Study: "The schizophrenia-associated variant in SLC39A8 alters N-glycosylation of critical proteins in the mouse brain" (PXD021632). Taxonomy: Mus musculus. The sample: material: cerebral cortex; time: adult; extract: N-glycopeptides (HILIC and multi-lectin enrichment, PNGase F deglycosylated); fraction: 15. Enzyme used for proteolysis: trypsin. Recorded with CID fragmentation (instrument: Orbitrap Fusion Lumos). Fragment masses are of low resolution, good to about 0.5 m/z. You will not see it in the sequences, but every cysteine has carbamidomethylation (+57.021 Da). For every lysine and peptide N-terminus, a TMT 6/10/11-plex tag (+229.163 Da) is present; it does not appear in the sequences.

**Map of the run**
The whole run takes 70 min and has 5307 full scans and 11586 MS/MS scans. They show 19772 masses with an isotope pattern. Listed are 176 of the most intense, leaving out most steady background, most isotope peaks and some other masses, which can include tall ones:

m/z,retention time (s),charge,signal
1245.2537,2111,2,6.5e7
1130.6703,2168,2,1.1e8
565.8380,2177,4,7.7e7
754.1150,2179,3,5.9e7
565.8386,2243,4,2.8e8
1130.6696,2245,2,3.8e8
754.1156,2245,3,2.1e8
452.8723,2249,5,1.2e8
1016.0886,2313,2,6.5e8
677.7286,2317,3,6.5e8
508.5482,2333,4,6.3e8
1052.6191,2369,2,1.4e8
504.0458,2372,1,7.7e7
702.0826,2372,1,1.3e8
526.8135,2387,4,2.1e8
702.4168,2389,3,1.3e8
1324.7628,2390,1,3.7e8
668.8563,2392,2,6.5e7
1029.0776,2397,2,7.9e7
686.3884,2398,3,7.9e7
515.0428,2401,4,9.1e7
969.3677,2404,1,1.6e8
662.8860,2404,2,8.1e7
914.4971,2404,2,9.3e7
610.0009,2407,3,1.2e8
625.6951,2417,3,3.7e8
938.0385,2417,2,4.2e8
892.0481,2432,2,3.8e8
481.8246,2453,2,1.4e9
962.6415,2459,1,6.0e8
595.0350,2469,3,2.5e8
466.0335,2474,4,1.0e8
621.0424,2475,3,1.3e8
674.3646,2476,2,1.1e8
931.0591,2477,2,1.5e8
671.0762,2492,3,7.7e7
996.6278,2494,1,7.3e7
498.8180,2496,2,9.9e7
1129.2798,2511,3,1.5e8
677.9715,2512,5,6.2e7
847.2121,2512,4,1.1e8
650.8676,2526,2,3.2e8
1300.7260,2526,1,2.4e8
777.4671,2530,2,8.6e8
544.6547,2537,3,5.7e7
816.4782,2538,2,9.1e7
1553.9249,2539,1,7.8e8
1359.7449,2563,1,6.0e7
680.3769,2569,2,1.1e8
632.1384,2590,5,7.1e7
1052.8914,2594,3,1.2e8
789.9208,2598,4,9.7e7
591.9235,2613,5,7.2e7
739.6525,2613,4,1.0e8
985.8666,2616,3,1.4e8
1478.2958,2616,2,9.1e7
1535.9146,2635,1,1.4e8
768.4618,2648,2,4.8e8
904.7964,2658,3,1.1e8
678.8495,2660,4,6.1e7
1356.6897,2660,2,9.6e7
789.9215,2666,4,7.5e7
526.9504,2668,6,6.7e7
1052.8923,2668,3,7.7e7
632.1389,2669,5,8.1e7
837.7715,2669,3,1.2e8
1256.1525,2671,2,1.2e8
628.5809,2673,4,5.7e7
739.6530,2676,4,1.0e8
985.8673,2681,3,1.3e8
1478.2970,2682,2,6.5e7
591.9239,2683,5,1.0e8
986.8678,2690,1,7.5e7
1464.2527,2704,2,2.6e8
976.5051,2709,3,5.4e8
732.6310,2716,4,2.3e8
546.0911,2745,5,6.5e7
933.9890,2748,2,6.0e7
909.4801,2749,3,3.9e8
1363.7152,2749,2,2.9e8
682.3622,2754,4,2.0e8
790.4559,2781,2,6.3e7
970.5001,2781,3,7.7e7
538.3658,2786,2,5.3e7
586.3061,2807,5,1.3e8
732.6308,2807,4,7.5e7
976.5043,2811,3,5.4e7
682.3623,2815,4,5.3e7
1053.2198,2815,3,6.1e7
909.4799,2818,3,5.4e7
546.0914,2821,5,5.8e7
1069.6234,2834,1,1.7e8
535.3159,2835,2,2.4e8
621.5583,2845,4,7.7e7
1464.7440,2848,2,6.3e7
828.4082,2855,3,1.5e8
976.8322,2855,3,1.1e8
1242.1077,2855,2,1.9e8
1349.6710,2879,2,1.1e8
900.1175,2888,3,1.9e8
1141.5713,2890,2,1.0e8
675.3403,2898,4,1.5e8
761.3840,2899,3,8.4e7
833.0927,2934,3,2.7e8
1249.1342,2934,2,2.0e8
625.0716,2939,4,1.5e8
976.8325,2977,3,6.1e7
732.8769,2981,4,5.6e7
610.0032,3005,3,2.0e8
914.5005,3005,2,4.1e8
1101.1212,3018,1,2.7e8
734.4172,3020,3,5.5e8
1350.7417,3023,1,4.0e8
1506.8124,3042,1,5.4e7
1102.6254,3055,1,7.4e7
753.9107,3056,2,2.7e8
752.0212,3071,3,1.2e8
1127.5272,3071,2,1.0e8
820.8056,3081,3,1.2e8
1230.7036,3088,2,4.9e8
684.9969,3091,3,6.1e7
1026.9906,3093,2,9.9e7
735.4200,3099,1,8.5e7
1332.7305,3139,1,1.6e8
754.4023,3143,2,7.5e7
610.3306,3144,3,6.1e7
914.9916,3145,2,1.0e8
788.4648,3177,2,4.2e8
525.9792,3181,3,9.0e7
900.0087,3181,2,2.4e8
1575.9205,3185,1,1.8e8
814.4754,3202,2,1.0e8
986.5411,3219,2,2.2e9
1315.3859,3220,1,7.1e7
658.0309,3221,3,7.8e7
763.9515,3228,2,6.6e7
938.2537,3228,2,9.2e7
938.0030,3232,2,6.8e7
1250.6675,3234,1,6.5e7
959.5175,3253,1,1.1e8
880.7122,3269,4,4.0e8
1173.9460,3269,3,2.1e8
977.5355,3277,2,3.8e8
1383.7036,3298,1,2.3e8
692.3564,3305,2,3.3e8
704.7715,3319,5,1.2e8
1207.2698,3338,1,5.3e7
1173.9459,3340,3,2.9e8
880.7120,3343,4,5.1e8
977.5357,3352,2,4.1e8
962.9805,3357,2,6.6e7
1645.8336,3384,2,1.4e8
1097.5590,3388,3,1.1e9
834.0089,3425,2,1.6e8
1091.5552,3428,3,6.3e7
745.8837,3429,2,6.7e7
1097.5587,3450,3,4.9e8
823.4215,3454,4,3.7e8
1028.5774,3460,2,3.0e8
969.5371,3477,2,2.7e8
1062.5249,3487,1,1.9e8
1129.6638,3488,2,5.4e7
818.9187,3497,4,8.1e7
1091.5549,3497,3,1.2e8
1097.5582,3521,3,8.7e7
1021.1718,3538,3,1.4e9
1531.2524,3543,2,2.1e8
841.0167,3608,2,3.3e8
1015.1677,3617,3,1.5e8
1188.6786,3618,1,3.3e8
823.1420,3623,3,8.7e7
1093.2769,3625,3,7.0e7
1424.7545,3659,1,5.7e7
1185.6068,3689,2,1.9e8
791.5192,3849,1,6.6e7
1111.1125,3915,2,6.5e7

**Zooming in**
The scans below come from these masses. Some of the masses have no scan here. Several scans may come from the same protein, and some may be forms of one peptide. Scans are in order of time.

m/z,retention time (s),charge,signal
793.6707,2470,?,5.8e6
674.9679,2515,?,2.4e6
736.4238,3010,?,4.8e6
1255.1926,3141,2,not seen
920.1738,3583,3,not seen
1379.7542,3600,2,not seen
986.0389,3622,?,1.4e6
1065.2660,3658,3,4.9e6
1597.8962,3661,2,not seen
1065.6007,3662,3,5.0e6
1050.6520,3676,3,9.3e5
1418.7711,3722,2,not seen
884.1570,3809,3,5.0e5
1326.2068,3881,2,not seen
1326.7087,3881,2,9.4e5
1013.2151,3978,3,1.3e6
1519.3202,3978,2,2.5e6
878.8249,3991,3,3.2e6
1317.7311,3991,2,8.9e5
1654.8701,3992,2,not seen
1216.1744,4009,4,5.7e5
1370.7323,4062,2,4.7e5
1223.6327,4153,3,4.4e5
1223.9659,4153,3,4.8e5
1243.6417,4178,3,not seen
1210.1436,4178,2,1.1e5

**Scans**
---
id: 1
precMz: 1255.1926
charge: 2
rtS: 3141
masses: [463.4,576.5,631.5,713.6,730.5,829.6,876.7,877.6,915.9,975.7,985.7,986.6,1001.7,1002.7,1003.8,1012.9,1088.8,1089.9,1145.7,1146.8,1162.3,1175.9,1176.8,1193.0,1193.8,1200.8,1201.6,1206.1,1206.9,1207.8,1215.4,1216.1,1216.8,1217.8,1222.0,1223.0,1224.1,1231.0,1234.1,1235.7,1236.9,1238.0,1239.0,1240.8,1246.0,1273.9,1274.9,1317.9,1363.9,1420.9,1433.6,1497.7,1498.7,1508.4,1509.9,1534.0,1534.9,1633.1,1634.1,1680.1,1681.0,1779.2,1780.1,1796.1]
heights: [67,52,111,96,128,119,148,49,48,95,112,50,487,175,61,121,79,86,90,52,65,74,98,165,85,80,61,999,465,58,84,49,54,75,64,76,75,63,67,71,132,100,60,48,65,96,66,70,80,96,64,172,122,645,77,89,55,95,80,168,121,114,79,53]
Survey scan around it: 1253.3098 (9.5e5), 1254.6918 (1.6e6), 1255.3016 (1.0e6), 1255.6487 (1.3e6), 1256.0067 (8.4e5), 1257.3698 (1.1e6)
Hits:
1. TSVNVVGDSFGAGIVYHLSK via the M+1 peak, secure
Source protein: Excitatory amino acid transporter 2 (Slc1a2, P43006)
Marked peaks: b(8)+ (1001.7); b(8)+ isotope (1002.7); y(14)+ (1680.1); y(5)+ (876.7); b(5)+ (730.5); y(14)+ isotope (1681.0); b(6)+ (829.6); y(15)+ (1779.2); b(4)+ (631.5); y(10)+ (1273.9); y(11)+ (1420.9); y(4)+ (713.6); y(6)+ (975.7); b(15)+ (1633.1); y(8)+ (1145.7); b(14)+ (1534.0); y(19)++ (1089.9); b(12)+ (1363.9); b(15)+ isotope (1634.1); y(15)+ isotope (1780.1); b(10)-H2O+ (1217.8); b(10)+ (1235.7); y(2)+ (463.4); p-H2O++ (1246.0); b(14)+ isotope (1534.9); y(9)+ (1216.8); b(16)+ (1796.1); y(3)+ (576.5); y(8)+ isotope (1146.8); y(5)+ isotope (877.6)

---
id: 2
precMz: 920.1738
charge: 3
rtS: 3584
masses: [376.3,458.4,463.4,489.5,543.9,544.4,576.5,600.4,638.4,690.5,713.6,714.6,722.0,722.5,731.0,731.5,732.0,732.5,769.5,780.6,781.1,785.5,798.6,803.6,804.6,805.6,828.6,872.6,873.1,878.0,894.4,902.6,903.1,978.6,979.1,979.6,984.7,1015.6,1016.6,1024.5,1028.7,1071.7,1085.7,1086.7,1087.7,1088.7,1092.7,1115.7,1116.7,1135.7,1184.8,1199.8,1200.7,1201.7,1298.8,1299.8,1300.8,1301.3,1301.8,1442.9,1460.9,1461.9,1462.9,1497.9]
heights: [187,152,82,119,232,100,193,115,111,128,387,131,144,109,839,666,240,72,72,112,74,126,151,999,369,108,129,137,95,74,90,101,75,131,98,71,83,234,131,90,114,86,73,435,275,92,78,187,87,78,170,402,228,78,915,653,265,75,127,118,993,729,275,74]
Hits:
1. LN(deam)MTLPDALVPTFSISN(deam)HSLK, probable
Source protein: Lysosome-associated membrane glycoprotein 1 (Lamp1, P11438)
Marked peaks: b(5)+ (803.6); y(11)+ (1460.9); b(10)+ (1298.8); y(11)++ (731.0); y(11)+ isotope (1461.9); b(10)+ isotope (1299.8); b(8)+ (1086.7); b(9)+ (1199.8); y(4)+ (713.6); b(5)+ isotope (804.6); b(8)+ isotope (1087.7); b(7)+ (1015.6); b(8)++ (543.9); b(9)+ isotope (1200.7); y(3)+ (576.5); y(8)+ (1115.7); y(1)+ (376.3); b(2)+ (458.4); y(11)-H2O++ (722.0); y(14)++ or a(6)+ (872.6); y(4)+ isotope (714.6); y(16)++ (978.6); b(7)+ isotope (1016.6); y(5)+ (828.6); b(4)+ (690.5); b(5)-H2O+ (785.5); y(2)+ (489.5); y(11)-H2O+ (1442.9); y(7)+ (1028.7); y(12)++ (780.6); y(8)+ isotope (1116.7); b(19)++ (1135.7); y(18)++ (1085.7)

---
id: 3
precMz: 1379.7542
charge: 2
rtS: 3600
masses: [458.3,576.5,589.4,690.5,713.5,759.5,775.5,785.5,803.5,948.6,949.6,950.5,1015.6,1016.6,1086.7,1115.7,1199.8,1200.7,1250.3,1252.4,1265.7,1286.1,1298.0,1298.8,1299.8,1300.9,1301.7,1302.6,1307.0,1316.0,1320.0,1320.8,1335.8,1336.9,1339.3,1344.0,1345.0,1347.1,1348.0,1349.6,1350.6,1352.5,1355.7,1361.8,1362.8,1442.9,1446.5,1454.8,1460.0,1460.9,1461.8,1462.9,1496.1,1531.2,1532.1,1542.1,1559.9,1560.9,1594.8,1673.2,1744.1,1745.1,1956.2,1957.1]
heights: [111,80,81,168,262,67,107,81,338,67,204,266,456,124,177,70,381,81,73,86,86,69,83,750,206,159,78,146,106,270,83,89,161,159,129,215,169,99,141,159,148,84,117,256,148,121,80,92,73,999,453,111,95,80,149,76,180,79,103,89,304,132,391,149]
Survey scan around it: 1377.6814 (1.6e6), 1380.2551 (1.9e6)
The same neutral mass as scan 2, in a different charge state and at about the same time. Recurring here: scan 2's b(7)+, b(8)+, b(9)+, b(10)+, y(3)+, y(4)+, y(8)+ and y(11)+.
Hits:
1. LN(deam)MTLPDALVPTFSISN(deam)HSLK, probable
Source protein: Lysosome-associated membrane glycoprotein 1 (Lamp1, P11438)
Marked peaks: y(11)+ (1460.9); b(10)+ (1298.8); b(7)+ (1015.6); y(11)+ isotope (1461.8); y(16)+ (1956.2); b(9)+ (1199.8); b(5)+ (803.5); y(14)+ (1744.1); y(4)+ (713.5); b(10)+ isotope (1299.8); y(12)+ (1559.9); b(8)+ (1086.7); b(4)+ (690.5); y(16)+ isotope (1957.1); y(14)+ isotope (1745.1); b(7)+ isotope (1016.6); y(11)-H2O+ (1442.9); b(2)+ (458.3); a(5)+ (775.5); b(9)+ isotope (1200.7); b(3)+ (589.4); b(5)-H2O+ (785.5); y(3)+ (576.5); y(12)+ isotope (1560.9); y(12)-H2O+ (1542.1); y(8)+ (1115.7)

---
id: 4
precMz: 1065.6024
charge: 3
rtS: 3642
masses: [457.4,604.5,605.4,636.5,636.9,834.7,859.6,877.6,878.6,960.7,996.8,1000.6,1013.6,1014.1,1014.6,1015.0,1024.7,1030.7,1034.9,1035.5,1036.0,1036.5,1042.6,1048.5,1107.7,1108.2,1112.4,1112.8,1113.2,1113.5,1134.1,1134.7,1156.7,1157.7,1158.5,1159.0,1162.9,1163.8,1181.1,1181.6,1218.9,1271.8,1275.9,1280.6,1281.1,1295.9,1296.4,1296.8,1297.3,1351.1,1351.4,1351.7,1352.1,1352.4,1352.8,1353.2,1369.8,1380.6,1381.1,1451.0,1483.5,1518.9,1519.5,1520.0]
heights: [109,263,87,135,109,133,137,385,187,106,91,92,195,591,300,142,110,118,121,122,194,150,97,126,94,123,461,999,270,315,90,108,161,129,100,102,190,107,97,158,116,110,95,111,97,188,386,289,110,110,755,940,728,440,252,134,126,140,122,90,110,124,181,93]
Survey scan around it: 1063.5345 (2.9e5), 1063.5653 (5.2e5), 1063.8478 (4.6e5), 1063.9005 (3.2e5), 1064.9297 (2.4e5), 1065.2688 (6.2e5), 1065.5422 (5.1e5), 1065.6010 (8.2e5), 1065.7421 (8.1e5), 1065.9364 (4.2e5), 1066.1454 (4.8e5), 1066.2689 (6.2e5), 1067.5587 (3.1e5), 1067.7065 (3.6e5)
Hits:
1. NLFPENLVQACFQQIQTVTKK via the M+1 peak, outside chance
2. NLFPEN(deam)LVQACFQQIQTVTKK, outside chance
Source protein: Excitatory amino acid transporter 2 (Slc1a2, P43006), if the peptide is right
Marked peaks, taking the likeliest candidate: b(3)+ (604.5); y(6)+ (1162.9); y(18)++ (1295.9); b(8)+ (1156.7); y(3)+ (834.7); b(8)+ isotope (1157.7); y(5)+ (1034.9); b(2)+ (457.4); y(6)+ isotope (1163.8); b(18)++ (1181.1); y(7)+ (1275.9); b(3)+ isotope (605.4)

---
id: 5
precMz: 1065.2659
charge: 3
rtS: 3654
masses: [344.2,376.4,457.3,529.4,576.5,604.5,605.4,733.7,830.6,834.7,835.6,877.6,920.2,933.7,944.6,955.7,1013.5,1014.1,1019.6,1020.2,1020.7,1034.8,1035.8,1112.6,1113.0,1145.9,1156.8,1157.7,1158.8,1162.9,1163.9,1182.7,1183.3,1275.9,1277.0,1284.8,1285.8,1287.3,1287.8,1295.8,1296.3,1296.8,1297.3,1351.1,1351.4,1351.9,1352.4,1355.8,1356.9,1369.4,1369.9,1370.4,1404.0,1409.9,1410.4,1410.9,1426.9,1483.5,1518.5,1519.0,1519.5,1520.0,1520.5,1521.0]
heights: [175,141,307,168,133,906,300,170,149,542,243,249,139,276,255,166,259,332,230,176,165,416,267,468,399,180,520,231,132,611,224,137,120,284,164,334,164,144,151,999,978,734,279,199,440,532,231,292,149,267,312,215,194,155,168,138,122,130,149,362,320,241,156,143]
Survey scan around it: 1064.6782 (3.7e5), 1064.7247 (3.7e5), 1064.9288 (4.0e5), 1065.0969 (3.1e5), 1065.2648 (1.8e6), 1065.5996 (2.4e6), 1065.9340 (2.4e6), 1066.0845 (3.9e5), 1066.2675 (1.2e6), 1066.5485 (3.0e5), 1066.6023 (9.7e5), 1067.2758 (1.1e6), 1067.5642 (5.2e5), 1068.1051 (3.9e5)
Hits:
1. NLFPENLVQACFQQIQTVTKK, secure
Source protein: Excitatory amino acid transporter 2 (Slc1a2, P43006)
Marked peaks: y(18)++ (1295.8); b(3)+ (604.5); y(6)+ (1162.9); y(3)+ (834.7); b(8)+ (1156.8); y(5)+ (1034.8); b(9)+ (1284.8); b(2)+ (457.3); b(3)+ isotope (605.4); b(10)+ (1355.8); y(7)+ (1275.9); y(4)+ (933.7); y(5)+ isotope (1035.8); y(19)++ (1369.4); b(6)+ (944.6); y(3)+ isotope (835.6); b(8)+ isotope (1157.7); y(13)++ (1019.6); y(6)+ isotope (1163.9); y(8)+ (1404.0); y(6)-NH3+ (1145.9); b(1)+ (344.2); y(2)+ (733.7); y(12)++ (955.7); b(9)+ isotope (1285.8); y(7)+ isotope (1277.0); b(20)++ (1409.9); b(10)+ isotope (1356.9); b(5)+ (830.6); y(1)+ (376.4); y(11)++ (920.2); y(16)++ (1182.7); a(3)+ (576.5)

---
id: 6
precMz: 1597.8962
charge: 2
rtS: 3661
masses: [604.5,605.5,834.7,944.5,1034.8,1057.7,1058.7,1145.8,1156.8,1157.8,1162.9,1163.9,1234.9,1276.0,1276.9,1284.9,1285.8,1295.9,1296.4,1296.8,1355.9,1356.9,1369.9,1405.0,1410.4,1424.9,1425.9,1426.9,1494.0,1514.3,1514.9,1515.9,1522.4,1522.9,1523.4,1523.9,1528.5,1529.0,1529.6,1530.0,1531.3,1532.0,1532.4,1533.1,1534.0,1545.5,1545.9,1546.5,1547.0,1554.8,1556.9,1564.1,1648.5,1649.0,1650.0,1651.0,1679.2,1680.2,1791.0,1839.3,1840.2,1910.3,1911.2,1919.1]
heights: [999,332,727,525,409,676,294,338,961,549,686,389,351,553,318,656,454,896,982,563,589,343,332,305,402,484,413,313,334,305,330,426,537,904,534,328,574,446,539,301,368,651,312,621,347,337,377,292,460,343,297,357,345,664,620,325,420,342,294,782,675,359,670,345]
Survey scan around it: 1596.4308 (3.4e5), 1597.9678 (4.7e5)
Against scan 5, this peptide measures about 1.00 Da heavier. The peaks in common include that scan's b(3)+, b(6)+, b(8)+, b(9)+, b(10)+, y(3)+ and y(5)+.
Hits:
1. NLFPENLVQACFQQIQ(deam)TVTKK, uncertain
2. NLFPENLVQACFQQIQTVTKK via the M+1 peak, outside chance
3. NLFPENLVQACFQQ(deam)IQTVTKK, outside chance
4. N(deam)LFPENLVQACFQQIQTVTKK, outside chance
A deamidated peptide is hard to tell from a heavier isotope of the unmodified one.
Source protein: Excitatory amino acid transporter 2 (Slc1a2, P43006), if the peptide is right
Marked peaks, taking the likeliest candidate: b(3)+ (604.5); y(18)++ (1296.4); b(8)+ (1156.8); y(3)+ (834.7); b(7)+ (1057.7); y(12)+ (1911.2); b(9)+ (1284.9); y(9)+ (1533.1); b(10)+ (1355.9); b(8)+ isotope (1157.8); b(6)+ (944.5); b(9)+ isotope (1285.8); b(11)+ (1515.9); y(5)+ (1034.8); y(6)+ (1163.9); y(9)+ isotope (1534.0); b(14)+ (1919.1); b(10)+ isotope (1356.9); y(19)++ (1369.9); b(3)+ isotope (605.5); y(7)+ (1276.9); y(8)+ (1405.0); b(13)+ (1791.0); b(7)+ isotope (1058.7)

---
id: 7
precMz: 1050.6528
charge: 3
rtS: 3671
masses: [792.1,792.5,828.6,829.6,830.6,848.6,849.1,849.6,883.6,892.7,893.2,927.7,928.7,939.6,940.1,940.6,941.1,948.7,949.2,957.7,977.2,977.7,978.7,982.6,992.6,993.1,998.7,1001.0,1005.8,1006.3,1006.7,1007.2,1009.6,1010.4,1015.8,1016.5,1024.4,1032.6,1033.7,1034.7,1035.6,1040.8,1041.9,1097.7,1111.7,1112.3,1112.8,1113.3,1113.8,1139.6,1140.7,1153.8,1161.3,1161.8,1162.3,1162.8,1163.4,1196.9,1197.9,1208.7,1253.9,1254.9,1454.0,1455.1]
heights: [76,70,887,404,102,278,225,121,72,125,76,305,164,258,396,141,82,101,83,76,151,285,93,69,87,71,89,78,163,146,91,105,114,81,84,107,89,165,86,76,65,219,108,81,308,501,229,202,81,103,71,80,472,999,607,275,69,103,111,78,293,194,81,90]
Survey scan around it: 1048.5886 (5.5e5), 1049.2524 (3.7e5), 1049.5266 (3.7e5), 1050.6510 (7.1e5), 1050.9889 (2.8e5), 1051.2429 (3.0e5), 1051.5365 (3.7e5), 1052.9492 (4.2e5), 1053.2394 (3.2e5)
Hits:
1. IKPTTLQVENISIGGVLVPLELK via the M+1 peak, uncertain
2. IKPTTLQVEN(deam)ISIGGVLVPLELK, outside chance
3. IKPTTLQ(deam)VENISIGGVLVPLELK, outside chance
Source protein: CB1 cannabinoid receptor-interacting protein 1 (Cnrip1, Q5M8N0)
Marked peaks, taking the likeliest candidate: y(5)+ (828.6); b(18)++ (1161.3); y(5)+ isotope (829.6); b(17)++ (1111.7); y(6)+ (927.7); y(10)+ (1253.9); b(11)++ (848.6); y(7)+ (1040.8); y(10)+ isotope (1254.9); y(6)+ isotope (928.7); b(15)++ (1005.8); b(14)++ (977.2); y(7)+ isotope (1041.9); y(9)+ (1196.9); b(13)++ (948.7); y(12)+ isotope (1455.1); y(12)+ (1454.0); b(10)++ (792.1); b(5)-NH3+ (982.6)

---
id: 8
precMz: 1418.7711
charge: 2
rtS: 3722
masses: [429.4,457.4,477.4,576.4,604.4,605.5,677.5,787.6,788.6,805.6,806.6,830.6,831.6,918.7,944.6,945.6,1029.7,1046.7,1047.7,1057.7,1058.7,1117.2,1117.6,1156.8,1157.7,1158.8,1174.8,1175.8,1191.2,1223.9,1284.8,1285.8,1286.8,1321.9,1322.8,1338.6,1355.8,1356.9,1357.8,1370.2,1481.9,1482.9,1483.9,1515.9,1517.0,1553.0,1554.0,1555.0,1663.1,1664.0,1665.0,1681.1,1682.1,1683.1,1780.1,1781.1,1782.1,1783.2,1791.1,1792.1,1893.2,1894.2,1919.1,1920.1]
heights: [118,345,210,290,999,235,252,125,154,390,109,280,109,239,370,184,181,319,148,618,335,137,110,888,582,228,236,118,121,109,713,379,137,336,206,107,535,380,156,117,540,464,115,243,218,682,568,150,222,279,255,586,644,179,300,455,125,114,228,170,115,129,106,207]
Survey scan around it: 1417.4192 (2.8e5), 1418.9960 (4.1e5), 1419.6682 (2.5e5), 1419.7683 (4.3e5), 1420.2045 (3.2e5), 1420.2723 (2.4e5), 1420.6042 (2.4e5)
Relative to scan 5, the neutral mass is about 357.25 Da lighter. Shared peaks include scan 5's b(2)+, b(3)+, b(5)+, b(6)+, b(8)+, b(9)+ and b(10)+. Moved by the same mass: that scan's y(3)+ to 477.4 (y(2)+ here), y(5)+ to 677.5 (y(4)+ here), y(6)+ to 805.6 (y(5)+ here), y(7)+ to 918.7 (y(6)+ here), y(8)+ to 1046.7 (y(7)+ here).
Hits:
1. NLFPENLVQACFQQIQTVTK, secure
Source protein: Excitatory amino acid transporter 2 (Slc1a2, P43006)
Marked peaks: b(3)+ (604.4); b(8)+ (1156.8); b(9)+ (1284.8); y(11)+ (1553.0); y(12)+ isotope (1682.1); b(7)+ (1057.7); y(12)+ (1681.1); b(8)+ isotope (1157.7); y(11)+ isotope (1554.0); y(10)+ (1481.9); b(10)+ (1355.8); y(10)+ isotope (1482.9); y(5)+ (805.6); b(10)+ isotope (1356.9); b(9)+ isotope (1285.8); b(6)+ (944.6); b(2)+ (457.4); y(9)+ (1321.9); b(7)+ isotope (1058.7); y(7)+ (1046.7); y(13)+ (1780.1); y(3)+ or a(3)+ (576.4); b(5)+ (830.6); y(12)-NH3+ (1664.0); y(12)-NH3+ isotope (1665.0); y(4)+ (677.5); b(11)+ (1515.9); y(6)+ (918.7); y(8)+ (1174.8); b(3)+ isotope (605.5); b(13)+ (1791.1); b(12)+ or y(12)-H2O+ (1663.1); b(11)+ isotope (1517.0); y(2)+ (477.4); y(9)+ isotope (1322.8); b(6)+ isotope (945.6); a(7)+ or y(7)-NH3+ (1029.7); b(13)+ isotope (1792.1); y(5)-NH3+ (788.6); y(7)+ isotope (1047.7); y(17)++ (1117.2); y(14)+ isotope (1894.2); y(5)-H2O+ (787.6); a(2)+ (429.4); y(8)+ isotope (1175.8); y(14)+ (1893.2); y(5)+ isotope (806.6); b(5)+ isotope (831.6); b(14)+ (1919.1)

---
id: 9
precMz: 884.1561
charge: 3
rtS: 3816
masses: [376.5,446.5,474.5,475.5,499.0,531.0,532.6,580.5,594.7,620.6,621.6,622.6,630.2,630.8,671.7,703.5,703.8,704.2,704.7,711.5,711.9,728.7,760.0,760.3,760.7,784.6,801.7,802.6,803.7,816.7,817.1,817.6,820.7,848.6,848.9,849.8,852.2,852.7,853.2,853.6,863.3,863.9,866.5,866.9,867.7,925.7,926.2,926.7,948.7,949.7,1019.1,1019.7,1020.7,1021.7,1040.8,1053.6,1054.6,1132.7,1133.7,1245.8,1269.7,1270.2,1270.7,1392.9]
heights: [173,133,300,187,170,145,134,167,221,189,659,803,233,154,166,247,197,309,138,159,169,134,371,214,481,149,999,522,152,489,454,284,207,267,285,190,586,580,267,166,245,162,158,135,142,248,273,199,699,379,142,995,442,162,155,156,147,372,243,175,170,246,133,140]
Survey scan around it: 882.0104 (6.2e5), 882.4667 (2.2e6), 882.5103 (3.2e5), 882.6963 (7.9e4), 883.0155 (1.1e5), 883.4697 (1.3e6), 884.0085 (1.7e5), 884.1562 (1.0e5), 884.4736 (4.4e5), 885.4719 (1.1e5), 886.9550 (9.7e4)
Hits:
1. LASPIHPDVVM(ox)LIAFPGDILMR, secure
Source protein: Excitatory amino acid transporter 2 (Slc1a2, P43006)
Marked peaks: y(7)+ (801.7); y(9)+ (1019.7); y(8)+ (948.7); b(14)++ (852.2); y(7)+ isotope (802.6); b(13)++ (816.7); y(9)+ isotope (1020.7); y(8)+ isotope (949.7); y(10)+ (1132.7); b(12)++ (760.0); b(6)+ (848.6); b(15)++ (925.7); b(11)++ (703.5); y(10)+ isotope (1133.7); b(10)++ (630.2); y(11)+ (1245.8); b(4)-H2O+ or b(9)++ (580.5); b(5)+ (711.5); y(7)-NH3+ (784.6); b(8)++ (531.0); y(12)+ (1392.9); y(4)+ (532.6)

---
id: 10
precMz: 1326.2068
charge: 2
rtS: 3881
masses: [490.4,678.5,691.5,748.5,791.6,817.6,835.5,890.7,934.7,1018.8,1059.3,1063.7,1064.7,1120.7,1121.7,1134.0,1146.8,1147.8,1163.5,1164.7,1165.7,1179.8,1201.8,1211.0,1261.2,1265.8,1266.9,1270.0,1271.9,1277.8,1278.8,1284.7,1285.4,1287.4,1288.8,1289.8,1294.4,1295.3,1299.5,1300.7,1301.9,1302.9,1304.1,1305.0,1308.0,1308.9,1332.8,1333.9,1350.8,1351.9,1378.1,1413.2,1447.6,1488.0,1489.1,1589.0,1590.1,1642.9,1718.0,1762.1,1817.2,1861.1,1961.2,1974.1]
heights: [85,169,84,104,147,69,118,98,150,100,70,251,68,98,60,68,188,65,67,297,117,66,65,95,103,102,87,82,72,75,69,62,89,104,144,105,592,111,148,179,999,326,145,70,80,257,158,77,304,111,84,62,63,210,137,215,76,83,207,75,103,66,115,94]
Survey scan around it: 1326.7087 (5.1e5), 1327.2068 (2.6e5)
Hits:
1. NSLFGSVETWPWQVLSTGGK, secure
Source protein: Heme-binding protein 1 (Hebp1, Q9R257)
Marked peaks: y(10)+ (1301.9); y(10)+ isotope (1302.9); b(10)+ (1350.8); b(9)+ (1164.7); b(8)+ (1063.7); y(12)+ (1589.0); y(11)+ (1488.0); y(13)+ (1718.0); b(9)-H2O+ (1146.8); y(5)+ (678.5); b(10)-H2O+ (1332.8); b(7)+ (934.7); y(6)+ (791.6); y(11)+ isotope (1489.1); b(6)+ (835.5); b(9)+ isotope (1165.7); y(16)+ (1961.2); b(10)+ isotope (1351.9); b(5)+ (748.5); y(14)+ (1817.2); y(8)+ (1018.8); y(7)+ (890.7); b(15)+ (1974.1); y(3)+ (490.4); b(4)+ (691.5); b(10)-H2O+ isotope (1333.9); y(12)+ isotope (1590.1); b(13)+ (1762.1); b(6)-H2O+ (817.6); b(8)+ isotope (1064.7); b(14)+ (1861.1); y(10)-NH3+ (1284.7)

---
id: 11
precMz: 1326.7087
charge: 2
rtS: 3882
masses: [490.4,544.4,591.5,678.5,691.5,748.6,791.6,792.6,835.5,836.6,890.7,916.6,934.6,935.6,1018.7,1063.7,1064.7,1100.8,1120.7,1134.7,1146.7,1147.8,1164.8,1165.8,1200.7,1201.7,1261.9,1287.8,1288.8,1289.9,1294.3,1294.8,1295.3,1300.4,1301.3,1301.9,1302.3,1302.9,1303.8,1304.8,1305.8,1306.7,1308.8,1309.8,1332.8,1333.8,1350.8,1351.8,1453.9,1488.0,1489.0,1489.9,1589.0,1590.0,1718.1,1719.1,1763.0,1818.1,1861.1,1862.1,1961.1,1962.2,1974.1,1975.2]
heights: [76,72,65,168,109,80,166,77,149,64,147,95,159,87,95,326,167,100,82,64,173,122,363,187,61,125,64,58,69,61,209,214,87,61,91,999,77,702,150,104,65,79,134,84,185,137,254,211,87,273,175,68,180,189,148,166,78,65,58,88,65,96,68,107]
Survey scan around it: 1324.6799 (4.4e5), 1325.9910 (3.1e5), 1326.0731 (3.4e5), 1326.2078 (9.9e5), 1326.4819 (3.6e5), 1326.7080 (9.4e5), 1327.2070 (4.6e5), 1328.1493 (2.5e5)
Hits:
1. NSLFGSVETWPWQVLSTGGK via the M+1 peak, probable
Source protein: Heme-binding protein 1 (Hebp1, Q9R257)
Marked peaks: y(10)+ (1301.9); b(9)+ (1164.8); b(8)+ (1063.7); y(11)+ (1488.0); b(10)+ (1350.8); b(10)+ isotope (1351.8); y(12)+ isotope (1590.0); b(9)+ isotope (1165.8); b(10)-H2O+ (1332.8); y(12)+ (1589.0); y(11)+ isotope (1489.0); b(9)-H2O+ (1146.7); y(5)+ (678.5); b(8)+ isotope (1064.7); y(13)+ isotope (1719.1); y(6)+ (791.6); b(7)+ (934.6); b(6)+ (835.5); y(13)+ (1718.1); y(7)+ (890.7); b(10)-H2O+ isotope (1333.8); b(4)+ (691.5); y(16)+ isotope (1962.2); b(7)-H2O+ (916.6); y(8)+ (1018.7); b(7)+ isotope (935.6); b(5)+ (748.6); y(6)+ isotope (792.6); y(3)+ (490.4); b(3)+ (544.4); b(15)+ (1974.1); y(16)+ (1961.1); y(4)+ (591.5); b(6)+ isotope (836.6); b(14)+ (1861.1)

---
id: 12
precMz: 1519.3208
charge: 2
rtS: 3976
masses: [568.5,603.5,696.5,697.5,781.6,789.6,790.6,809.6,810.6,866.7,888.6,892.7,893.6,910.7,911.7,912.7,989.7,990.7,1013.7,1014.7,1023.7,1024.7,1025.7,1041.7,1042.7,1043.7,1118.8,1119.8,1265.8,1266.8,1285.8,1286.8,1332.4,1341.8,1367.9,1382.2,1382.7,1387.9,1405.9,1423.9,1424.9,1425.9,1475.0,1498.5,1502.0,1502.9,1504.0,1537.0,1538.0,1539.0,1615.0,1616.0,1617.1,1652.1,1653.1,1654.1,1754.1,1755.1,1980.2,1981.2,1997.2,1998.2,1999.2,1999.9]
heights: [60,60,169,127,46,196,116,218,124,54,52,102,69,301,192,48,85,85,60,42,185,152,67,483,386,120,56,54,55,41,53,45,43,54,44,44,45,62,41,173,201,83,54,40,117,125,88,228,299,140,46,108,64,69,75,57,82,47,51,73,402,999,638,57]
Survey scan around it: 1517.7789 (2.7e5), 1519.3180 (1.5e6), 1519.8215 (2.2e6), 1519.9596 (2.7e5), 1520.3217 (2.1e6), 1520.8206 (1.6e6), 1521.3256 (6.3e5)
Hits:
1. QPIQITMPFTDIGTFETVWQVK, secure
Source protein: CB1 cannabinoid receptor-interacting protein 1 (Cnrip1, Q5M8N0)
Marked peaks: b(7)+ (1041.7); y(15)+ (1997.2); b(7)+ isotope (1042.7); b(6)+ (910.7); y(11)+ (1537.0); b(5)+ (809.6); y(4)+ (789.6); b(6)+ isotope (911.7); b(7)-H2O+ (1023.7); y(10)+ (1423.9); b(4)+ (696.5); b(11)+ isotope (1502.9); b(5)+ isotope (810.6); b(11)+ (1502.0); y(4)+ isotope (790.6); b(6)-H2O+ (892.7); y(6)+ (989.7); y(12)+ isotope (1653.1); y(15)-NH3+ isotope (1981.2); y(12)+ (1652.1); y(3)+ (603.5); b(3)+ (568.5); a(7)+ (1013.7); y(7)+ (1118.8); y(8)+ (1265.8); b(9)+ (1285.8); y(5)+ (888.6); y(15)-NH3+ (1980.2); b(12)+ (1615.0); a(5)+ (781.6); b(9)+ isotope (1286.8); y(10)-H2O+ (1405.9); y(8)+ isotope (1266.8)

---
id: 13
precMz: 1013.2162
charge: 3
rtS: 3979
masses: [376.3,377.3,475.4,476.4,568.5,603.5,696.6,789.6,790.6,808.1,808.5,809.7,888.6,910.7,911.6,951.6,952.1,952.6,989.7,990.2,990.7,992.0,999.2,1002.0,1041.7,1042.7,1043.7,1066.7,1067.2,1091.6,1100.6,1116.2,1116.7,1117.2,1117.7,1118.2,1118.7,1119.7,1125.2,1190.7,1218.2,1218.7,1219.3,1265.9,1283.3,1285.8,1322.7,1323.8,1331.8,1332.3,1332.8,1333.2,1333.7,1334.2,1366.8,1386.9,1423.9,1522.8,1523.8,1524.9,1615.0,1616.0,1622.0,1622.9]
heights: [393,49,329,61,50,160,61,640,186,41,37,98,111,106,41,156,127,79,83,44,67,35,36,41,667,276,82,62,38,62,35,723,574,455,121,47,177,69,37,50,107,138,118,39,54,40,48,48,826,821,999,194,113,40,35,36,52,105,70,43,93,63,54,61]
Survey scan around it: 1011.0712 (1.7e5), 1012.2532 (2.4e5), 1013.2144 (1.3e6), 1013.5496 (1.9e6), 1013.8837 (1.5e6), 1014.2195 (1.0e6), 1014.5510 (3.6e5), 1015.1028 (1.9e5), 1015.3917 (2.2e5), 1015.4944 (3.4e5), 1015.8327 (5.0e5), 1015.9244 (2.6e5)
Same neutral mass as scan 12, at another charge and at about the same time. The peaks in common include scan 12's b(12)+, y(3)+, y(4)+, y(5)+, y(6)+, y(7)+, y(8)+ and y(10)+.
Hits:
1. QPIQITMPFTDIGTFETVWQVK, secure
Source protein: CB1 cannabinoid receptor-interacting protein 1 (Cnrip1, Q5M8N0)
Marked peaks: b(21)++ (1331.8); b(18)-H2O++ (1116.2); b(7)+ (1041.7); y(4)+ (789.6); y(1)+ (376.3); y(2)+ (475.4); b(7)+ isotope (1042.7); y(4)+ isotope (790.6); y(7)+ (1118.7); y(3)+ (603.5); b(15)-H2O++ (951.6); y(5)+ (888.6); b(19)++ (1218.2); b(6)+ (910.7); b(5)+ (809.7); b(12)+ (1615.0); y(6)+ (989.7); y(7)+ isotope (1119.7); b(12)+ isotope (1616.0); b(17)-H2O++ (1066.7); y(2)+ isotope (476.4); b(4)+ (696.6); y(20)-H2O++ (1283.3); y(10)+ (1423.9); b(3)+ (568.5); y(1)+ isotope (377.3); b(21)-H2O++ (1322.7); y(15)-H2O++ (990.2); b(12)++ (808.1); b(6)+ isotope (911.6); b(9)+ (1285.8); y(8)+ (1265.9); b(18)++ (1125.2); y(15)++ (999.2); b(10)+ (1386.9); y(7)-H2O+ (1100.6); y(9)+ (1366.8)

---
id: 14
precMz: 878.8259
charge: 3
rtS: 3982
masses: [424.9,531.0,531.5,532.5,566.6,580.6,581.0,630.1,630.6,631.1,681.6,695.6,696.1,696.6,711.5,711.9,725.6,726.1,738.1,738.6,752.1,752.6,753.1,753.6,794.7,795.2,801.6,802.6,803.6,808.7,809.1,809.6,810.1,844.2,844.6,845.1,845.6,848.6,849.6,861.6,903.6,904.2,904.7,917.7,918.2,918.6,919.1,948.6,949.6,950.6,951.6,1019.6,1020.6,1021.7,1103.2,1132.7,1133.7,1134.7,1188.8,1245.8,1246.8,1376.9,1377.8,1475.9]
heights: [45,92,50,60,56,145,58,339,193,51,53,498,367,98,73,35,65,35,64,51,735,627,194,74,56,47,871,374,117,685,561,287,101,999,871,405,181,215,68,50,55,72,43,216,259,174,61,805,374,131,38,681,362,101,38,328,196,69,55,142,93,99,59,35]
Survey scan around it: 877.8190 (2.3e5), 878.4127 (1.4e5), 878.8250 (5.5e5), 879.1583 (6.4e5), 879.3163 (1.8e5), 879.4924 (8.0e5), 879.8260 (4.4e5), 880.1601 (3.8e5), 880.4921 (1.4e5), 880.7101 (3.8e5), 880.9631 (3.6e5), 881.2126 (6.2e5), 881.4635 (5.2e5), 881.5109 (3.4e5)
Compared with scan 9, the neutral mass is about 15.99 Da lighter. The peaks in common include scan 9's b(8)++, b(10)++, y(4)+, y(7)+, y(8)+, y(9)+, y(10)+ and y(11)+. Moved by the same mass, divided by the ion's charge: that scan's b(11)++ to 695.6, b(12)++ to 752.1, b(13)++ to 808.7, b(14)++ to 844.2, y(12)+ to 1376.9.
Hits:
1. LASPIHPDVVMLIAFPGDILMR, secure
Source protein: Excitatory amino acid transporter 2 (Slc1a2, P43006)
Marked peaks: b(14)++ (844.2); y(7)+ (801.6); y(8)+ (948.6); b(12)++ (752.1); b(13)++ (808.7); y(9)+ (1019.6); b(11)++ (695.6); y(7)+ isotope (802.6); y(8)+ isotope (949.6); y(9)+ isotope (1020.6); b(10)++ (630.1); y(10)+ (1132.7); b(15)++ or a(7)+ (917.7); b(6)+ (848.6); y(10)+ isotope (1133.7); b(9)++ or b(4)-H2O+ (580.6); y(11)+ (1245.8); y(12)+ (1376.9); y(11)+ isotope (1246.8); b(8)++ (531.0); b(5)+ (711.5); b(6)+ isotope (849.6); y(4)+ (532.5); y(12)+ isotope (1377.8); y(13)++ (738.6); b(6)++ (424.9); y(13)+ (1475.9)

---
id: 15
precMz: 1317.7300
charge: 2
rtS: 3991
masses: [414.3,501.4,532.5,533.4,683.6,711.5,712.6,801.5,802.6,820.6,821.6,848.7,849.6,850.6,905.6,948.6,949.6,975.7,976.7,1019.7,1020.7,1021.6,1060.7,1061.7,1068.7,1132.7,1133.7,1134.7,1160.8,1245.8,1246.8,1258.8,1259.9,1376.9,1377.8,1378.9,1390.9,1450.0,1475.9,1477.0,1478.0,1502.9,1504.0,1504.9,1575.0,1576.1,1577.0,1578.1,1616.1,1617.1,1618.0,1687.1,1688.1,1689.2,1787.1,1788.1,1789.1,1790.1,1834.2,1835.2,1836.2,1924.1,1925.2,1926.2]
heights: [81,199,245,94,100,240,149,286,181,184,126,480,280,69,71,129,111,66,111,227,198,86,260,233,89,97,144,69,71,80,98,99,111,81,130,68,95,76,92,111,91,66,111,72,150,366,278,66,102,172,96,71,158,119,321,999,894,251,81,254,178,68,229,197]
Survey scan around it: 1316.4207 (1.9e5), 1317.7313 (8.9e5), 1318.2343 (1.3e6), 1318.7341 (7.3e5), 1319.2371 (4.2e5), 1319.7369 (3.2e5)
Same neutral mass as scan 14, at another charge and at about the same time. The peaks in common include that scan's y(4)+, y(7)+, y(8)+, y(9)+, y(10)+, y(11)+, y(12)+ and y(13)+.
Hits:
1. LASPIHPDVVMLIAFPGDILMR, secure
Source protein: Excitatory amino acid transporter 2 (Slc1a2, P43006)
Marked peaks: b(6)+ (848.7); y(16)+ (1787.1); y(7)+ (801.5); b(6)+ isotope (849.6); b(8)+ (1060.7); y(4)+ (532.5); b(5)+ (711.5); y(9)+ (1019.7); b(3)+ (501.4); a(6)+ (820.6); y(7)+ isotope (802.6); y(14)+ (1575.0); y(8)+ (948.6); b(13)+ (1616.1); a(5)+ (683.6); b(10)+ (1258.8); y(10)+ (1132.7); y(4)+ isotope (533.4); y(13)+ (1475.9); y(12)+ (1376.9); b(2)+ (414.3); b(15)+ (1834.2); y(11)+ (1245.8); b(14)+ (1687.1); y(17)+ (1924.1); b(12)+ (1502.9)

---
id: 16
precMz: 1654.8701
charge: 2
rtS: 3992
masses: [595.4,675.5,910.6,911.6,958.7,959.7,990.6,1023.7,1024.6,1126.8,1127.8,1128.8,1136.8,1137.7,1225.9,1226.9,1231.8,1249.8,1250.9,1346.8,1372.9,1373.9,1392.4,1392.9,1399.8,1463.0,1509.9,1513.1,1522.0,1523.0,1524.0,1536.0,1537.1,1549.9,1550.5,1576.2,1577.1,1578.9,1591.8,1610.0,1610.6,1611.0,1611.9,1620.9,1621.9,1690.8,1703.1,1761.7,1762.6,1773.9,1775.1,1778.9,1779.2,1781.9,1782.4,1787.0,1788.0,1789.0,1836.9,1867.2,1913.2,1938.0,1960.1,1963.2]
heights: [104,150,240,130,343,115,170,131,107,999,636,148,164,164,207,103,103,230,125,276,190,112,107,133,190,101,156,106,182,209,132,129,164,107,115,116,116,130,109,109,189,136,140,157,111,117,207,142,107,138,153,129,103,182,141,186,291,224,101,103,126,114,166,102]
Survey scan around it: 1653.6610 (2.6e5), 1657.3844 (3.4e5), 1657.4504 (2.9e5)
Hits:
1. IVSSASTDLQDYTYYFVPAPWLSVK, probable
Source protein: AP-2 complex subunit alpha-1 (Ap2a1, P17426)
Marked peaks: y(8)+ (1126.8); y(8)+ isotope (1127.8); y(6)+ (958.7); b(11)+ (1346.8); y(9)+ (1225.9); y(10)+ (1372.9); b(8)+ (990.6); b(12)+ (1509.9); b(14)+ isotope (1775.1); y(4)+ (675.5); b(13)+ isotope (1611.9); b(14)+ (1773.9); b(13)+ (1611.0); y(11)+ (1536.0); y(6)+ isotope (959.7); y(10)+ isotope (1373.9); y(9)+ isotope (1226.9); b(10)+ (1231.8); y(14)+ (1963.2)

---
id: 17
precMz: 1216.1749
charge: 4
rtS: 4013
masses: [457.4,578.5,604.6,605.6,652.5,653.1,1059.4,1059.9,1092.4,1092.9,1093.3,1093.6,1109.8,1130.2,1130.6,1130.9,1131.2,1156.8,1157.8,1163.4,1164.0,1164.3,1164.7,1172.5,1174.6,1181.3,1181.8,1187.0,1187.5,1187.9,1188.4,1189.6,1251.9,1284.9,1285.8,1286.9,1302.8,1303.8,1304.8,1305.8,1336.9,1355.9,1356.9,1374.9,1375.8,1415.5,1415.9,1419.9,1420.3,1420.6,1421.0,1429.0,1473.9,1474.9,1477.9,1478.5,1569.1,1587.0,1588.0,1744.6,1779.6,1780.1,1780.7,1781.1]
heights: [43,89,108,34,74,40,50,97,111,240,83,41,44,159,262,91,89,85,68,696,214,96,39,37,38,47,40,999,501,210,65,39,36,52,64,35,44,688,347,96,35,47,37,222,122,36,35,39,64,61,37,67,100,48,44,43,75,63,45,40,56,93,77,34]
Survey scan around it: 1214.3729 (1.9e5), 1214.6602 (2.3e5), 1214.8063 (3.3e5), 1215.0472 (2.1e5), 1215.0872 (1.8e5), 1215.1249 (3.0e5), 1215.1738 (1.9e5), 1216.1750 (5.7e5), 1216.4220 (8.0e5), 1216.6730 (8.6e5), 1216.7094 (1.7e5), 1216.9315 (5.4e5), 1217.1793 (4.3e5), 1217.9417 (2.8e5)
Hits:
1. NLFPENLVQACFQQIQTVTKKVLVAPPSEEAN(deam)TTK via the M+1 peak, uncertain
2. NLFPEN(deam)LVQACFQQIQTVTKKVLVAPPSEEAN(deam)TTK, outside chance
3. NLFPENLVQACFQ(deam)QIQTVTKKVLVAPPSEEAN(deam)TTK, outside chance
4. NLFPENLVQACFQQIQ(deam)TVTKKVLVAPPSEEAN(deam)TTK, outside chance
Source protein: Excitatory amino acid transporter 2 (Slc1a2, P43006), if the peptide is right
Marked peaks, taking the likeliest candidate: b(25)+++ (1187.0); b(24)+++ (1163.4); y(10)+ (1303.8); y(10)+ isotope (1304.8); y(11)+ (1374.9); b(23)+++ (1130.2); y(11)+ isotope (1375.8); b(22)+++ (1092.4); b(3)+ (604.6); y(12)+ (1473.9); y(3)+ (578.5); b(8)+ (1156.8); y(10)++ (652.5); b(8)+ isotope (1157.8); y(10)-H2O+ (1285.8); y(13)+ (1587.0); b(25)++ (1779.6); b(9)+ (1284.9); y(12)+ isotope (1474.9); b(10)+ (1355.9); y(13)+ isotope (1588.0); y(8)+ (1109.8); b(2)+ (457.4); y(20)++ (1415.5); b(3)+ isotope (605.6)

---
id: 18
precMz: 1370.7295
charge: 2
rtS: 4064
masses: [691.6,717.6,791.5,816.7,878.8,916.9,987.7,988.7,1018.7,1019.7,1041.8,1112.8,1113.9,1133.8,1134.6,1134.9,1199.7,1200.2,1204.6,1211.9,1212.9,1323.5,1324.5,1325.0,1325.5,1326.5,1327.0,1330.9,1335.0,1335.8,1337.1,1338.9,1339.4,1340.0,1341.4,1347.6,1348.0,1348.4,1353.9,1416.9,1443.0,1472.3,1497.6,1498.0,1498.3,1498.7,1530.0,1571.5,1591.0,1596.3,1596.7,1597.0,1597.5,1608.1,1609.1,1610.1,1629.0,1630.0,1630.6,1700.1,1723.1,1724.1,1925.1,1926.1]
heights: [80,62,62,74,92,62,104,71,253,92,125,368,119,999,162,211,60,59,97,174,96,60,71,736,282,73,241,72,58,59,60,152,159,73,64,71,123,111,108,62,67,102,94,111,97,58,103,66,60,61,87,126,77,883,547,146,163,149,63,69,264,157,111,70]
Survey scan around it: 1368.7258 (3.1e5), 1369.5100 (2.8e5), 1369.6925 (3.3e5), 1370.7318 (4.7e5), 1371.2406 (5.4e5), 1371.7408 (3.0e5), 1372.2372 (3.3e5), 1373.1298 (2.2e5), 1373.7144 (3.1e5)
Hits:
1. LPYNVSDDPWLVAYNFLQK, secure
Source protein: Phospholipase A-2-activating protein (Plaa, P27612)
Marked peaks: b(8)+ (1133.8); y(11)+ (1608.1); y(9)+ (1325.0); y(11)+ isotope (1609.1); y(7)+ (1112.8); y(12)+ (1723.1); b(7)+ (1018.7); y(8)+ (1211.9); b(12)+ (1629.0); b(8)+ isotope (1134.6); y(12)+ isotope (1724.1); b(12)+ isotope (1630.0); y(6)+ (1041.8); y(7)+ isotope (1113.9); y(14)+ (1925.1); b(11)+ (1530.0); y(8)+ isotope (1212.9); b(7)+ isotope (1019.7); y(5)+ (878.8); b(5)+ (816.7); y(14)+ isotope (1926.1); b(13)+ (1700.1); b(10)+ (1416.9); b(4)+ (717.6); y(18)++ (1199.7); y(11)-NH3+ (1591.0)

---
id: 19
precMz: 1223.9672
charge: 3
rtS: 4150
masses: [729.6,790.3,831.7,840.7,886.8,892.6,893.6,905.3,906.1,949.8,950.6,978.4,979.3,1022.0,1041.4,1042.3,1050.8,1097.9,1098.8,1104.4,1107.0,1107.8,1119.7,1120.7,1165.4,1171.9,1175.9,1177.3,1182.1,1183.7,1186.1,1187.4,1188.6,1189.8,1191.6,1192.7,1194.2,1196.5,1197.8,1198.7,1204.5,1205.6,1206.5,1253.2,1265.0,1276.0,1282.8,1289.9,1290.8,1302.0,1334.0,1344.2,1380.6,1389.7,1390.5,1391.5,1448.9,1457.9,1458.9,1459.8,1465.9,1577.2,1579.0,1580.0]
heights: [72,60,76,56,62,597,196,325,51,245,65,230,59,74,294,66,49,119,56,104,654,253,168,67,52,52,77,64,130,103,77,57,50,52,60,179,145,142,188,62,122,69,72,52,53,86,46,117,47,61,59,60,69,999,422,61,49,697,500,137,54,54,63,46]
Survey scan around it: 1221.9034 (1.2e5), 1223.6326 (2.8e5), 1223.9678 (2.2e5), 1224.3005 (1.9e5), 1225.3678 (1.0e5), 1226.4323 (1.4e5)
Hits: unidentified

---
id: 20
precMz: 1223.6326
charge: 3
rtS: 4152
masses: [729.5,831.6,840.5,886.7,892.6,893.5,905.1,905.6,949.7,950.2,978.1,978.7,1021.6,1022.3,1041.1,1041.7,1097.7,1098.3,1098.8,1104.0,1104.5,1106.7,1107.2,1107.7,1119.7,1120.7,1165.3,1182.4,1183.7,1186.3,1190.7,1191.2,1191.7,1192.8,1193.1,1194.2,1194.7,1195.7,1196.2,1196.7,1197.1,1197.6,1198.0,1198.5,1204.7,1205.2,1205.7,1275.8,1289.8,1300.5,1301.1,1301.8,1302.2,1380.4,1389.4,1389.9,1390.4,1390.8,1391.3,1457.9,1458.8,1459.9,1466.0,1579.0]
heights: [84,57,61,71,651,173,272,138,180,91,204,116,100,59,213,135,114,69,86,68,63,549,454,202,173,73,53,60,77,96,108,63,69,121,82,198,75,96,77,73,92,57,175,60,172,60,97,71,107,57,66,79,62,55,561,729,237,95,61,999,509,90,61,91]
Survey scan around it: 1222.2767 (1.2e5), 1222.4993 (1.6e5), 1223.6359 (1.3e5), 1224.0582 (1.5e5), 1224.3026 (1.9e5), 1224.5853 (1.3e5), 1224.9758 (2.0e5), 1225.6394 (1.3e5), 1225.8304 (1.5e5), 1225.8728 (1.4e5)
Hits:
1. FLTPDFTSLDVLTFAGSGIPAGINIPNYDDLR, probable
Source protein: Dipeptidyl peptidase 3 (Dpp3, Q99KK7)
Marked peaks: y(13)+ (1457.9); y(7)+ (892.6); b(25)++ (1389.4); b(19)++ (1106.7); y(13)+ isotope (1458.8); b(18)-H2O++ (1041.1); b(16)++ (978.1); y(9)+ (1119.7); y(7)+ isotope (893.5); b(19)-H2O++ (1097.7); b(21)++ (1190.7); y(11)+ (1289.8); b(17)++ (1021.6); b(12)+ (1579.0); y(13)++ (729.5); b(23)++ (1275.8); y(17)++ (886.7); b(11)+ (1466.0); b(25)-H2O++ (1380.4)

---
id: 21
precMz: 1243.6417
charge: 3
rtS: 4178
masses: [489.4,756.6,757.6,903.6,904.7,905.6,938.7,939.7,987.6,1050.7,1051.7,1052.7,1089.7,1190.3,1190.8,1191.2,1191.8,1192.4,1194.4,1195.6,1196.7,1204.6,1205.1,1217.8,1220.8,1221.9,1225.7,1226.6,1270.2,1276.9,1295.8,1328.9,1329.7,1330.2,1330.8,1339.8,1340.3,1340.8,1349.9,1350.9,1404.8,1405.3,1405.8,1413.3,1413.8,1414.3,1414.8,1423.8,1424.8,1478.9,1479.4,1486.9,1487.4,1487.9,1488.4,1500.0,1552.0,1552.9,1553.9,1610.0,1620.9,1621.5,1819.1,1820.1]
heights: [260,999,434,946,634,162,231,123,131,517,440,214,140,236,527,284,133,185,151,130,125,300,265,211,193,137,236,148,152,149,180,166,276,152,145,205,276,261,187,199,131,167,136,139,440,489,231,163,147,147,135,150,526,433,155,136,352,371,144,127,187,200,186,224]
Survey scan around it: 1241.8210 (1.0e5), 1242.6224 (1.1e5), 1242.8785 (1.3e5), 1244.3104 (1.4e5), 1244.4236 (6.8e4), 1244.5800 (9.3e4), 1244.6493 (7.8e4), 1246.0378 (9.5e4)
Hits:
1. TLTFFVNNEQQGPIAFEN(deam)VEGLFFPAVSLNR, outside chance
2. TLTFFVNNEQQ(deam)GPIAFENVEGLFFPAVSLNR, outside chance
3. TLTFFVNNEQ(deam)QGPIAFENVEGLFFPAVSLNR, outside chance
4. TLTFFVNN(deam)EQQGPIAFENVEGLFFPAVSLNR, outside chance
The fragments leave the site open.
Source protein: E3 ubiquitin-protein ligase TRIM9 (Trim9, Q8C7M3), if the peptide is right
Marked peaks, taking the likeliest candidate: y(7)+ (756.6); y(8)+ (903.6); y(8)+ isotope (904.7); b(19)++ (1190.8); b(24)++ (1487.4); y(9)+ (1050.7); b(23)++ (1413.8); y(7)+ isotope (757.6); b(11)+ isotope (1552.9); b(11)+ (1552.0); b(22)++ (1340.3); y(4)+ (489.4); b(6)+ (938.7); b(14)+ isotope (1820.1); y(22)++ (1217.8); y(12)+ isotope (1350.9); y(11)+ (1220.8); y(12)+ (1349.9); b(27)++ (1620.9); b(14)+ (1819.1); b(9)+ (1295.8); b(10)+ (1423.8); y(24)-H2O++ (1330.2); b(10)+ isotope (1424.8); y(20)++ (1089.7); y(11)+ isotope (1221.9); b(10)-H2O+ (1405.8); b(23)-H2O++ (1404.8); b(6)+ isotope (939.7)

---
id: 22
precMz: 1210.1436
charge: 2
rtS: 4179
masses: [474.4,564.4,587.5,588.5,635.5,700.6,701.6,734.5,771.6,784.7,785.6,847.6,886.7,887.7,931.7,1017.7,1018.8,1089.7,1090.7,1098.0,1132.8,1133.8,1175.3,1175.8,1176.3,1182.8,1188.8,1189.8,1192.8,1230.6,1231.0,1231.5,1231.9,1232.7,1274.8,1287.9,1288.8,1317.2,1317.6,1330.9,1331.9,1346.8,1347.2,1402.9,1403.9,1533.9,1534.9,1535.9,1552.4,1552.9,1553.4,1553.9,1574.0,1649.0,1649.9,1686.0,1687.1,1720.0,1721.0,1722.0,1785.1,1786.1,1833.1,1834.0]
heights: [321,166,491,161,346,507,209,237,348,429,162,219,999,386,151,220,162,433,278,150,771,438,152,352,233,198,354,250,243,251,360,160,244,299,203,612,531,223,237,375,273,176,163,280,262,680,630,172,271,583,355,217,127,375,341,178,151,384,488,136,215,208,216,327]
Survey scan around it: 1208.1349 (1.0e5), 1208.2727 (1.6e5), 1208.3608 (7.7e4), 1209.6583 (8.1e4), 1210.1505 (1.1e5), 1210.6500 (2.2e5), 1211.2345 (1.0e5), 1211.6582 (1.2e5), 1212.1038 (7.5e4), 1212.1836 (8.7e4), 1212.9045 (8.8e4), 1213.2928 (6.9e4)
Hits:
1. MLLLADMDVVNQLVAGGQFR, probable
Source protein: Synaptophysin (Syp, Q62277)
Marked peaks: b(6)+ (886.7); b(8)+ (1132.8); y(14)+ (1533.9); y(14)+ isotope (1534.9); y(12)+ (1287.9); y(12)+ isotope (1288.8); b(4)+ (700.6); b(3)+ (587.5); y(16)+ isotope (1721.0); b(8)+ isotope (1133.8); y(10)+ (1089.7); b(6)+ isotope (887.7); y(16)+ (1720.0); b(10)+ (1330.9); y(15)+ (1649.0); y(11)+ (1188.8); b(5)+ (771.6); y(6)+ (635.5); y(15)+ isotope (1649.9); b(2)+ (474.4); y(13)+ (1402.9); y(10)+ isotope (1090.7); b(10)+ isotope (1331.9); y(13)+ isotope (1403.9); y(11)+ isotope (1189.8); y(7)+ (734.5); b(7)+ (1017.7); y(8)+ (847.6); y(17)+ (1833.1); b(14)+ (1785.1); b(4)+ isotope (701.6); b(14)+ isotope (1786.1); b(13)+ (1686.0); y(5)+ (564.4); b(7)+ isotope (1018.8); b(3)+ isotope (588.5); b(13)+ isotope (1687.1)

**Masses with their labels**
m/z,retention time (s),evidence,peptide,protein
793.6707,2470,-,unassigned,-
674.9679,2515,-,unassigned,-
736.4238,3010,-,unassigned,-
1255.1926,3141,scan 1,TSVNVVGDSFGAGIVYHLSK via the M+1 peak,Slc1a2
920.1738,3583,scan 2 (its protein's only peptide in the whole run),LN(deam)MTLPDALVPTFSISN(deam)HSLK,Lamp1 (rests on one peptide)
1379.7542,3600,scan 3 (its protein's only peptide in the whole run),LN(deam)MTLPDALVPTFSISN(deam)HSLK,Lamp1 (rests on one peptide)
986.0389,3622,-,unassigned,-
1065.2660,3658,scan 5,NLFPENLVQACFQQIQTVTKK,Slc1a2
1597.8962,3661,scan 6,NLFPENLVQACFQQIQ(deam)TVTKK (uncertain),"Slc1a2, if the peptide is right"
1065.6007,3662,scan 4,NLFPENLVQACFQQIQTVTKK via the M+1 peak (only a guess),"Slc1a2, if the peptide is right"
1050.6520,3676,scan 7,IKPTTLQVENISIGGVLVPLELK via the M+1 peak (modification uncertain),Cnrip1
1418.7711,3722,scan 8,NLFPENLVQACFQQIQTVTK,Slc1a2
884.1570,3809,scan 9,LASPIHPDVVM(ox)LIAFPGDILMR,Slc1a2
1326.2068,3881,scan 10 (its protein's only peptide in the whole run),NSLFGSVETWPWQVLSTGGK,Hebp1 (rests on one peptide)
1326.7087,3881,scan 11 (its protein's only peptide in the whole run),NSLFGSVETWPWQVLSTGGK via the M+1 peak,Hebp1 (rests on one peptide)
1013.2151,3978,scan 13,QPIQITMPFTDIGTFETVWQVK,Cnrip1
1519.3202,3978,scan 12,QPIQITMPFTDIGTFETVWQVK,Cnrip1
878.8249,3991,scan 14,LASPIHPDVVMLIAFPGDILMR,Slc1a2
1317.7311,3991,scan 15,LASPIHPDVVMLIAFPGDILMR,Slc1a2
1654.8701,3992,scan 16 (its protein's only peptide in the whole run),IVSSASTDLQDYTYYFVPAPWLSVK,Ap2a1 (rests on one peptide)
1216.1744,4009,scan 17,NLFPENLVQACFQQIQTVTKKVLVAPPSEEAN(deam)TTK via the M+1 peak (uncertain),"Slc1a2, if the peptide is right"
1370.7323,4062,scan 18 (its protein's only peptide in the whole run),LPYNVSDDPWLVAYNFLQK,Plaa (rests on one peptide)
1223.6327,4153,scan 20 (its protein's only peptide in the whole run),FLTPDFTSLDVLTFAGSGIPAGINIPNYDDLR,Dpp3 (rests on one peptide)
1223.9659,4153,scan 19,unassigned,-
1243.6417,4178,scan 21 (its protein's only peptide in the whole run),TLTFFVNNEQQGPIAFEN(deam)VEGLFFPAVSLNR (only a guess),"Trim9, if the peptide is right (rests on one peptide)"
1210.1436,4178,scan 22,MLLLADMDVVNQLVAGGQFR,Syp

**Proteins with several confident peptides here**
- Scans 1, 5, 8, 9, 14 and 15: 4 peptides of Excitatory amino acid transporter 2 (Slc1a2, P43006). These scans cover residues 66-87, 174-194 and 478-497 of its 572 residues. Scans 4, 6 and 17 may belong here too.
- Scans 7, 12 and 13: 2 peptides of CB1 cannabinoid receptor-interacting protein 1 (Cnrip1, Q5M8N0). These scans cover residues 52-74 and 103-124 of its 164 residues.